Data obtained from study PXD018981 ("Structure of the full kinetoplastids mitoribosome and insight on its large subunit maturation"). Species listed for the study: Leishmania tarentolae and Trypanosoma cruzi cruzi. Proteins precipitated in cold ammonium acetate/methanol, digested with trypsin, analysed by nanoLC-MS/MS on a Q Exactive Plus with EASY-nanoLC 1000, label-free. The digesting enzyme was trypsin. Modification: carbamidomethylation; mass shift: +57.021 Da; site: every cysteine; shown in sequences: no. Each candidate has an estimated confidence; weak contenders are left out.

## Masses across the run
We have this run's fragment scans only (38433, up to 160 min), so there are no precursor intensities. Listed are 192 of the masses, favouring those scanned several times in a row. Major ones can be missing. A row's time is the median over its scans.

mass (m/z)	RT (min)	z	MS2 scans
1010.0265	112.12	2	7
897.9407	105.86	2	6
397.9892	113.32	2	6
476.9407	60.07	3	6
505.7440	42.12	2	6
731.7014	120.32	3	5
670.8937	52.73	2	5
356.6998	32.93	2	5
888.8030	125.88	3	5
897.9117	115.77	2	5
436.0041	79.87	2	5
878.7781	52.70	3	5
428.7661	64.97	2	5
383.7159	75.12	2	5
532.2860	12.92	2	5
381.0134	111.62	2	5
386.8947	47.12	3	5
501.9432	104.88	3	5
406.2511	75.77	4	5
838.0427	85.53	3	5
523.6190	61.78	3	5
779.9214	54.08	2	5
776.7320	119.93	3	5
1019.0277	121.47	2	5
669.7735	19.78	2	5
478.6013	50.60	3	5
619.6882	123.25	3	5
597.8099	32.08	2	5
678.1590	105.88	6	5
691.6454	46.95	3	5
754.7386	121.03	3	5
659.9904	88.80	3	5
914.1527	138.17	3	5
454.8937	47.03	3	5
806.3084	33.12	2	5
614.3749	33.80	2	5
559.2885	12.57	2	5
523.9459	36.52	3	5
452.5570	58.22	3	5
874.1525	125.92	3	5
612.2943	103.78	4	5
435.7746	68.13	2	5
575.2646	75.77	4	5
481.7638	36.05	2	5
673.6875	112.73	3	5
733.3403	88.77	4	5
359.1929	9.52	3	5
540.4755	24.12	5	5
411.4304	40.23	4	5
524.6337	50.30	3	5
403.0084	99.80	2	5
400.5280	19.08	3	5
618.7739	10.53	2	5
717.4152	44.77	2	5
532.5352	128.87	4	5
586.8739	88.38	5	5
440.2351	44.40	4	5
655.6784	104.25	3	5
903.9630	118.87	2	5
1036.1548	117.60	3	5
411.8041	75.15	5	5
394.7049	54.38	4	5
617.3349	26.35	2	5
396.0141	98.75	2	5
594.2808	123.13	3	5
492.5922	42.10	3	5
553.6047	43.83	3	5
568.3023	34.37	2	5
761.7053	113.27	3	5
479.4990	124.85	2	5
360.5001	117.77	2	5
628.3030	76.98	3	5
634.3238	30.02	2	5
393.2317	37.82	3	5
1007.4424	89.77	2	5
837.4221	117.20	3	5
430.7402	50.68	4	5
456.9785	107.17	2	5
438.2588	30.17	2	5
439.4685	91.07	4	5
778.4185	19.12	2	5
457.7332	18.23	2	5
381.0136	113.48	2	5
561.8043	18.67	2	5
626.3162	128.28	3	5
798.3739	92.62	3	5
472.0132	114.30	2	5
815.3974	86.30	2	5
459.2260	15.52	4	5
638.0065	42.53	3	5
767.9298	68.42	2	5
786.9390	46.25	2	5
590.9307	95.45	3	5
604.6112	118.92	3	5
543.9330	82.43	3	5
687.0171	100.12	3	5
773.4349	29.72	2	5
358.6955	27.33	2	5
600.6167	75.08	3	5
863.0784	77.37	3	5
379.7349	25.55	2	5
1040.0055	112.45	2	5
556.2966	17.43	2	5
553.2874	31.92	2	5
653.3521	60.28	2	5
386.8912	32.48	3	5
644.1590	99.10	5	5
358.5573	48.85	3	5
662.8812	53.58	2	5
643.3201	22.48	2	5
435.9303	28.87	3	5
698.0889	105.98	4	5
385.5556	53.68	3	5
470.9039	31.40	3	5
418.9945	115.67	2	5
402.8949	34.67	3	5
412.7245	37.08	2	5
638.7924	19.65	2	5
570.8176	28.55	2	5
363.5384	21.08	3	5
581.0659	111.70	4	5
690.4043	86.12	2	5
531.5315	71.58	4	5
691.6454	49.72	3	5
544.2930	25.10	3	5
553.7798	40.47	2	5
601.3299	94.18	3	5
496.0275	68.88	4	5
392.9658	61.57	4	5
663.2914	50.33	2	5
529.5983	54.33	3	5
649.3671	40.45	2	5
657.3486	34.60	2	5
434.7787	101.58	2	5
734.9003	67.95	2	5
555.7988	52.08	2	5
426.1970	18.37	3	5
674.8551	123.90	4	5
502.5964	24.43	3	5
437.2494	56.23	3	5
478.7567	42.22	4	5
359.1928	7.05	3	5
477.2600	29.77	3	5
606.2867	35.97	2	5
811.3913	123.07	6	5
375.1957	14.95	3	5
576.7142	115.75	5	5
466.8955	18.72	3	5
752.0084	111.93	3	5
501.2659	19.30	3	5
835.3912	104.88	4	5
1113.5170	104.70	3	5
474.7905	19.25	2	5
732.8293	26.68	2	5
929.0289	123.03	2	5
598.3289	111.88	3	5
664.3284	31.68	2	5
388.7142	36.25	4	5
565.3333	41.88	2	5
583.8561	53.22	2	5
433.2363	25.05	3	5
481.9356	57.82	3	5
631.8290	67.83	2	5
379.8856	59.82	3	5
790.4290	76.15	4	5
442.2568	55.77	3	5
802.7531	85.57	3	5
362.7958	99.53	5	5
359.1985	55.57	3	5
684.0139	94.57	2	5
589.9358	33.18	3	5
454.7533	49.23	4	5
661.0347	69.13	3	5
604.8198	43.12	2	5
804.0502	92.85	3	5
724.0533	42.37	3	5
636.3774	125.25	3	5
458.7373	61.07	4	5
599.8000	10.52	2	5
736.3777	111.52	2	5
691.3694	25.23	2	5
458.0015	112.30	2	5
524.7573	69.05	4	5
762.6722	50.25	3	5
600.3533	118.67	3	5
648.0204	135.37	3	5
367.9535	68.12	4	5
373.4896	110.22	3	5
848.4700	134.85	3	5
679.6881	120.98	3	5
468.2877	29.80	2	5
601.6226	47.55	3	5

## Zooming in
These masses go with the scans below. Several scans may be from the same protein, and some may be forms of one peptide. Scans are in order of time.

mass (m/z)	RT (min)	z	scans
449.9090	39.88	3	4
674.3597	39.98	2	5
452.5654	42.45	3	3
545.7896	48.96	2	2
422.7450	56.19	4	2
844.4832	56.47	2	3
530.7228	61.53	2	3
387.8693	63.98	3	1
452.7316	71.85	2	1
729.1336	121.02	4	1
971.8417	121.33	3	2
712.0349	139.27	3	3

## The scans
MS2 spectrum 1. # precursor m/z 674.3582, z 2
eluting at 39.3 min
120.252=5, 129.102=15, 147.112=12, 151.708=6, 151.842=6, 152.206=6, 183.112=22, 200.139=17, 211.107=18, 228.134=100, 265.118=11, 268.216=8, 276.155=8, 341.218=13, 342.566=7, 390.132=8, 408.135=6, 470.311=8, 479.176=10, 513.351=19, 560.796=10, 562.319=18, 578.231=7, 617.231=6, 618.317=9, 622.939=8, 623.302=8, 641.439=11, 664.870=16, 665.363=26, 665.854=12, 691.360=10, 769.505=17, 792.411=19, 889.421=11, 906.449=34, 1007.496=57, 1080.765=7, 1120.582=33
Leading candidate: LNLTNTEGTKEK
Estimated confidence: 99%
Other possibilities: n/a
Annotated peaks:
129.102  y1-H2O
147.112  y1
200.139  a2
211.107  b2-NH3
228.134  b2
276.155  y2
341.218  b3
560.796  y10^2+
562.319  y5
691.360  y6
792.411  y7
889.421  y8-NH3
906.449  y8
1007.496  y9
1120.582  y10

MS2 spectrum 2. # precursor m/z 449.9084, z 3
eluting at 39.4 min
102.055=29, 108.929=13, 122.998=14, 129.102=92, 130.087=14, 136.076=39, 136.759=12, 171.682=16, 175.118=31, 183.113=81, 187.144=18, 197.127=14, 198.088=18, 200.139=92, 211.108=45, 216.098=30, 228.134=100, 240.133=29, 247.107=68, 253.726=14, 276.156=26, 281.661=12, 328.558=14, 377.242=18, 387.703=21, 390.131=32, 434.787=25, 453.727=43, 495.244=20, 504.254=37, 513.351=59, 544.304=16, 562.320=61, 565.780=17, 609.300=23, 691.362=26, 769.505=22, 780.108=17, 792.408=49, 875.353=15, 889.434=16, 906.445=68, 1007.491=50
Same neutral mass as scan 1, at another charge and at about the same time. Shared peaks include that scan's b2, y2, y5, y6, y7, y8 and y9.
Leading candidate: LNLTNTEGTKEK
Estimated confidence: 99%
Other possibilities: n/a
Annotated peaks:
102.055  E immonium
129.102  y1-H2O
130.087  y1-NH3
198.088  int. TN-H2O
200.139  a2
211.108  b2-NH3
216.098  int. TN
228.134  b2
276.156  y2
281.661  y5^2+
387.703  y7-H2O^2+
453.727  y8^2+
495.244  y9-H2O^2+
504.254  y9^2+
544.304  y5-H2O
562.320  y5
609.300  y11-NH3^2+
691.362  y6
792.408  y7
889.434  y8-NH3
906.445  y8
1007.491  y9

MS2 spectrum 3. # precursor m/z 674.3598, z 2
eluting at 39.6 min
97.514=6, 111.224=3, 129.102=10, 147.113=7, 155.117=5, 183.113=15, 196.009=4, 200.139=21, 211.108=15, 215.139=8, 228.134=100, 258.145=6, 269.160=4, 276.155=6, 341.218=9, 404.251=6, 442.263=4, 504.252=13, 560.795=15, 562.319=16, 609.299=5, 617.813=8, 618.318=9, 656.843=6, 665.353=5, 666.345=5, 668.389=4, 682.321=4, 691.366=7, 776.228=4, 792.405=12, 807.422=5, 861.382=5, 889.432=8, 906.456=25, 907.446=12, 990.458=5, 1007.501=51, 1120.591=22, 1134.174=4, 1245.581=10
The same neutral mass as scan 2, at another charge and at about the same time. Shared peaks include that scan's b2, y2, y5, y6, y7, y8, y9 and y9^2+.
Leading candidate: LNLTNTEGTKEK
Estimated confidence: 99%
Other possibilities: n/a
Annotated peaks:
129.102  y1-H2O
147.113  y1
200.139  a2
211.108  b2-NH3
215.139  int. LT
228.134  b2
258.145  y2-H2O
276.155  y2
341.218  b3
404.251  y3
442.263  b4
504.252  y9^2+
560.795  y10^2+
562.319  y5
609.299  y11-NH3^2+
617.813  y11^2+
618.318  y11^2+ iso1
665.353  prec-H2O^2+
691.366  y6
792.405  y7
889.432  y8-NH3
906.456  y8
1007.501  y9
1120.591  y10

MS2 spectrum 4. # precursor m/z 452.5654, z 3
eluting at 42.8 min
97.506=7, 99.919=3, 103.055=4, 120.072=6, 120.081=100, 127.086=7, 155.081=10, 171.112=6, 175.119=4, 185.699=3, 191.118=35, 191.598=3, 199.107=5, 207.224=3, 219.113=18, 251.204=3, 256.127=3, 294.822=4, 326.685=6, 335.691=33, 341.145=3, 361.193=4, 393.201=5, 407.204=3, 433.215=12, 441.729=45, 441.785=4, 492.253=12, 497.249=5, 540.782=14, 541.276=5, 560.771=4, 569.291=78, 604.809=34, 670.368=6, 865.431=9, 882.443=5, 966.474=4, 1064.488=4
Leading candidate: FAGPTPDQPRNR
Estimated confidence: 99%
Other possibilities: n/a
Annotated peaks:
120.081  F immonium
127.086  int. GP-CO
155.081  int. GP
171.112  int. PT-CO
175.119  y1
191.118  a2
199.107  int. PT
219.113  b2
256.127  int. GPT
335.691  y5^2+
341.145  int. PDQ
393.201  y6^2+
433.215  y7-NH3^2+
441.729  y7^2+
492.253  y8^2+
497.249  int. DQPR
540.782  y9^2+
569.291  y10^2+
604.809  y11^2+
670.368  y5
865.431  y7-NH3
966.474  y8-NH3

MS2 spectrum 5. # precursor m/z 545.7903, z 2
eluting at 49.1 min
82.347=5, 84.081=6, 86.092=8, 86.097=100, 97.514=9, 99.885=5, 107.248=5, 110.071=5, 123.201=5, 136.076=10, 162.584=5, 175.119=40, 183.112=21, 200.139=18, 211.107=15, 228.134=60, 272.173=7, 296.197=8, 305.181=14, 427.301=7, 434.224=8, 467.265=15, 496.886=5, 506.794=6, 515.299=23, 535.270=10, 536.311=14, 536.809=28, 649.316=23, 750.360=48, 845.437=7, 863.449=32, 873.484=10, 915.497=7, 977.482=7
Against scan 1, this peptide measures about 257.14 Da lighter. The peaks in common include that scan's b2. Shifted by that mass: that scan's y5 to 305.181 (y3 here), y6 to 434.224 (y4 here), y7 to 535.270 (y5 here), y8 to 649.316 (y6 here), y9 to 750.360 (y7 here).
Leading candidate: LNLTNTEGTK
Estimated confidence: 99%
Other possibilities: n/a
Annotated peaks:
84.081  K-NH3 immonium
86.097  L/I immonium
200.139  a2
211.107  b2-NH3
228.134  b2
305.181  y3
434.224  y4
535.270  y5
649.316  y6
750.360  y7
845.437  y8-H2O
863.449  y8
977.482  y9

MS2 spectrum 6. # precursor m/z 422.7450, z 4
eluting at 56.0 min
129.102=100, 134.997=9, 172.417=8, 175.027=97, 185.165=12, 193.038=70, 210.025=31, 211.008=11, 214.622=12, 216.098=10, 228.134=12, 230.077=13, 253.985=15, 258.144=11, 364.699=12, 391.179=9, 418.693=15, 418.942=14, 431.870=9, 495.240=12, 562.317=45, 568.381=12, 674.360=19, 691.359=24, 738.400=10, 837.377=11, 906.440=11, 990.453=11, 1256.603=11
Relative to scan 3, this peptide measures about 340.25 Da heavier. Recurring here: that scan's y5, y6 and y8. Moved by the same mass, divided by the ion's charge: scan 3's b2 to 568.381 (b5 here), y9^2+ to 674.360 (y12^2+ here).
Leading candidate: IVKLNLTNTEGTKEK
Estimated confidence: 90%
Other possibilities: n/a
Annotated peaks:
129.102  y1-H2O
185.165  a2
258.144  y2-H2O
495.240  y9-H2O^2+
562.317  y5
568.381  b5
674.360  y12^2+
691.359  y6
738.400  y13^2+
906.440  y8

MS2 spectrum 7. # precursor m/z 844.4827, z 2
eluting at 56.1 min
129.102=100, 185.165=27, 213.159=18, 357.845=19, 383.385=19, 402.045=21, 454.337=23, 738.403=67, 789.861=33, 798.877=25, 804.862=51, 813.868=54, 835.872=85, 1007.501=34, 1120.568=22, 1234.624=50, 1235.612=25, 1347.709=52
Leading candidate: IVKLNLTNTEGTKEK
Estimated confidence: 90%
Other possibilities: n/a
Annotated peaks:
129.102  y1-H2O
185.165  a2
213.159  b2
454.337  b4
738.403  y13^2+
1007.501  y9
1234.624  y11
1347.709  y12

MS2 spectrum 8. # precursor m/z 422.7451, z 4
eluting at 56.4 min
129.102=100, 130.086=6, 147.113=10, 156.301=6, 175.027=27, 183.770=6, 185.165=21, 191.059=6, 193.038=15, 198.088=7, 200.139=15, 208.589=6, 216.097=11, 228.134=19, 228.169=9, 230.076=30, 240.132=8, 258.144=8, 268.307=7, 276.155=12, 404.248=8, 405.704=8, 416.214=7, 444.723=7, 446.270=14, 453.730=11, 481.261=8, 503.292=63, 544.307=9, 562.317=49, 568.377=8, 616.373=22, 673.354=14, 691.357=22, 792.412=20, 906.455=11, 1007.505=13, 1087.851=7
Same precursor as scan 6 and at about the same time. Recurring here: that scan's b5, y5, y6 and y8.
Leading candidate: IVKLNLTNTEGTKEK
Estimated confidence: 99%
Other possibilities: n/a
Annotated peaks:
129.102  y1-H2O
130.086  y1-NH3
147.113  y1
185.165  a2
258.144  y2-H2O
276.155  y2
404.248  y3
416.214  int. EGTK
444.723  y8-H2O^2+
453.730  y8^2+
544.307  y5-H2O
562.317  y5
568.377  b5
673.354  y6-H2O
691.357  y6
792.412  y7
906.455  y8
1007.505  y9

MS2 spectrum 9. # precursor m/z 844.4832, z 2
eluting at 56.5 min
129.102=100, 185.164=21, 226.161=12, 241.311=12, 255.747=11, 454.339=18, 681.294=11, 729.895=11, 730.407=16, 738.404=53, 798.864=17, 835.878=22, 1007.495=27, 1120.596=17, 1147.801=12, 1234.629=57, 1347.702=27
The same precursor as scan 7 and at about the same time. The peaks in common include scan 7's b4, y9, y11, y12 and y13^2+.
Leading candidate: IVKLNLTNTEGTKEK
Estimated confidence: 90%
Other possibilities: n/a
Annotated peaks:
129.102  y1-H2O
185.164  a2
454.339  b4
729.895  y13-NH3^2+
738.404  y13^2+
1007.495  y9
1120.596  y10
1234.629  y11
1347.702  y12

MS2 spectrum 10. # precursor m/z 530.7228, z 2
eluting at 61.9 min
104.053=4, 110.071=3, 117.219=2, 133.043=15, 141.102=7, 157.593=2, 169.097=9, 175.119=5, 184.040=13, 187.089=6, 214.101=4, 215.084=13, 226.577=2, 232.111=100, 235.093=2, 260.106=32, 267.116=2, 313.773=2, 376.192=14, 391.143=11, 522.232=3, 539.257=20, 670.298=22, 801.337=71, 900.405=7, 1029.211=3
Leading candidate: CVMMYGGSR
Estimated confidence: 99%
Other possibilities: n/a
Annotated peaks:
104.053  M immonium
133.043  a1
175.119  y1
232.111  a2
260.106  b2
376.192  y4
391.143  b3
522.232  y5-NH3
539.257  y5
670.298  y6
801.337  y7
900.405  y8

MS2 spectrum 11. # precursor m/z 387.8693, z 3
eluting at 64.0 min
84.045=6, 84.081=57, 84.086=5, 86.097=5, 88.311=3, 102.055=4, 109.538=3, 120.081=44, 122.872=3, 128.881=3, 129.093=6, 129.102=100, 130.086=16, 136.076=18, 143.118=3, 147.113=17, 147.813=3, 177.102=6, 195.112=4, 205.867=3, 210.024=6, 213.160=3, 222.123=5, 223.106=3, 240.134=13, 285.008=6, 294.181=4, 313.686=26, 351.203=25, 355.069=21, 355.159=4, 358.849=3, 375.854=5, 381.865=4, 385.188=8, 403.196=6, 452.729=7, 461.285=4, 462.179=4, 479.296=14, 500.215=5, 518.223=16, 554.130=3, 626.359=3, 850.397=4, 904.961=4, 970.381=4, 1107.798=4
Leading candidate: EKYDFKGFK
Estimated confidence: 99%
Other possibilities: n/a
Annotated peaks:
84.045  E-H2O immonium
84.081  K-NH3 immonium
102.055  a1
120.081  F immonium
129.102  y1-H2O
130.086  y1-NH3
136.076  Y immonium
147.113  y1
240.134  b2-H2O
294.181  y2
313.686  y5^2+
351.203  y3
381.865  prec-H2O^3+
403.196  b3-H2O
452.729  y7^2+
461.285  y4-H2O
479.296  y4
518.223  b4-H2O
626.359  y5

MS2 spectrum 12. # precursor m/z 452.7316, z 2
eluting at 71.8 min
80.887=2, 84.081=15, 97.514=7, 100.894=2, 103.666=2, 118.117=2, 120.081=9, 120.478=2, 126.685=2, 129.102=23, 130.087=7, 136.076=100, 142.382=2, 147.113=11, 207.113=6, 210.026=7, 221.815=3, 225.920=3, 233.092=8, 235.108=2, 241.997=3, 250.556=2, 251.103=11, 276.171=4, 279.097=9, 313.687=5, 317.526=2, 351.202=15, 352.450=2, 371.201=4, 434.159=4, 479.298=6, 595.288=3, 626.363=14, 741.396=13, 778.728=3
Relative to scan 11, the neutral mass is about 257.14 Da lighter. Recurring here: that scan's y1, y3, y4, y5 and y5^2+.
Leading candidate: YDFKGFK
Estimated confidence: 99%
Other possibilities: n/a
Annotated peaks:
84.081  K-NH3 immonium
120.081  F immonium
129.102  y1-H2O
130.087  y1-NH3
136.076  Y immonium
147.113  y1
251.103  a2
276.171  y2-H2O
279.097  b2
313.687  y5^2+
351.202  y3
371.201  y6^2+
479.298  y4
626.363  y5
741.396  y6

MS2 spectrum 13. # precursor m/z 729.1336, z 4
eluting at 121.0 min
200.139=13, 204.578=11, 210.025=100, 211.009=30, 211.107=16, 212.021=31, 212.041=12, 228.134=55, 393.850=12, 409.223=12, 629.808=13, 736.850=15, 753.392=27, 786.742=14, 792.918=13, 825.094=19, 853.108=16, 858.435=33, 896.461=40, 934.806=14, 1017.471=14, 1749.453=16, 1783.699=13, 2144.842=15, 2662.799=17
Leading candidate: LNLTNTEGTKEKLAAAIQEHVQDAYR
Estimated confidence: 90%
Other possibilities: n/a
Annotated peaks:
200.139  a2
211.107  b2-NH3
228.134  b2
409.223  y3
629.808  y10^2+
786.742  y21^3+
792.918  b15^2+
858.435  y23^3+
1017.471  y8

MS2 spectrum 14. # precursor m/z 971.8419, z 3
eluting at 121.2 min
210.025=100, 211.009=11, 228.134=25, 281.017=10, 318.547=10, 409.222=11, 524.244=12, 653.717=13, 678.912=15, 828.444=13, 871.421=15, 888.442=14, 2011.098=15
Leading candidate: LNLTNTEGTKEKLAAAIQEHVQDAYR
Estimated confidence: 60%
Other possibilities: n/a
Annotated peaks:
228.134  b2
409.222  y3
524.244  y4
828.444  b16^2+
871.421  y7-NH3
888.442  y7

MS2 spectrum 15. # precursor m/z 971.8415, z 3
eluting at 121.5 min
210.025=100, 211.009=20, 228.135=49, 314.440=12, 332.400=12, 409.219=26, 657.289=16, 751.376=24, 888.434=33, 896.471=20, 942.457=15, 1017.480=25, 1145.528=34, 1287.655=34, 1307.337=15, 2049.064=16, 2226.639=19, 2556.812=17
The same neutral mass as scan 13, at another charge and at about the same time. Recurring here: that scan's b2, y3 and y8.
Leading candidate: LNLTNTEGTKEKLAAAIQEHVQDAYR
Estimated confidence: 60%
Other possibilities: n/a
Annotated peaks:
228.135  b2
409.219  y3
751.376  y6
888.434  y7
1017.480  y8
1145.528  y9

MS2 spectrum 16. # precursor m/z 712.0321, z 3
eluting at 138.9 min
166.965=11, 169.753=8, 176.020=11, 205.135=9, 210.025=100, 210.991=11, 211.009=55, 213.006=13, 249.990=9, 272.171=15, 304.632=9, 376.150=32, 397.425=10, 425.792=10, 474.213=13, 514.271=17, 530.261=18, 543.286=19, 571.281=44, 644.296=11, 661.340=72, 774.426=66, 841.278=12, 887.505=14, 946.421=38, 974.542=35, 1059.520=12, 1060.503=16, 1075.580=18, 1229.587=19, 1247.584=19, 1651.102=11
Leading candidate: RMPWPYDLTSLIFNQPR
Estimated confidence: 99%
Other possibilities: n/a
Annotated peaks:
272.171  y2
376.150  int. PYD
514.271  y4
530.261  b8^2+
543.286  a4
571.281  b4
661.340  y5
774.426  y6
887.505  y7
946.421  b7
974.542  y8
1059.520  b8
1075.580  y9
1229.587  b10-H2O
1247.584  b10

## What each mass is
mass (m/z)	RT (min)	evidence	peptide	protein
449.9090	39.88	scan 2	LNLTNTEGTKEK	30S Ribosomal protein S17 (A0A7J6YG11)
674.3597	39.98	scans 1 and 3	LNLTNTEGTKEK	30S Ribosomal protein S17 (A0A7J6YG11)
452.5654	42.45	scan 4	FAGPTPDQPRNR	30S Ribosomal protein S17 (A0A7J6YG11)
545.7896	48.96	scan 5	LNLTNTEGTK	30S Ribosomal protein S17 (A0A7J6YG11)
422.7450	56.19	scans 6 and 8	IVKLNLTNTEGTKEK	30S Ribosomal protein S17 (A0A7J6YG11)
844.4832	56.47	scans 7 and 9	IVKLNLTNTEGTKEK	30S Ribosomal protein S17 (A0A7J6YG11)
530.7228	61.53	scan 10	CVMMYGGSR	30S Ribosomal protein S17 (A0A7J6YG11)
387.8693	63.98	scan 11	EKYDFKGFK	30S Ribosomal protein S17 (A0A7J6YG11)
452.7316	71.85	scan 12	YDFKGFK	30S Ribosomal protein S17 (A0A7J6YG11)
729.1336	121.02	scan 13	LNLTNTEGTKEKLAAAIQEHVQDAYR	30S Ribosomal protein S17 (A0A7J6YG11)
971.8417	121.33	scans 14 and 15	LNLTNTEGTKEKLAAAIQEHVQDAYR (uncertain)	30S Ribosomal protein S17 (A0A7J6YG11), if the peptide is right
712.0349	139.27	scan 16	RMPWPYDLTSLIFNQPR	30S Ribosomal protein S17 (A0A7J6YG11)

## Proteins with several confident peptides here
- Scans 1, 2, 3, 4, 5, 6, 7, 8, 9, 10, 11, 12, 13 and 16: 9 peptides of 30S Ribosomal protein S17 (ECC02_001323, A0A7J6YG11, Trypanosoma cruzi). These scans cover residues 22-30, 73-89, 195-235 and 298-306 of its 309 residues. Scans 14 and 15 may belong here too.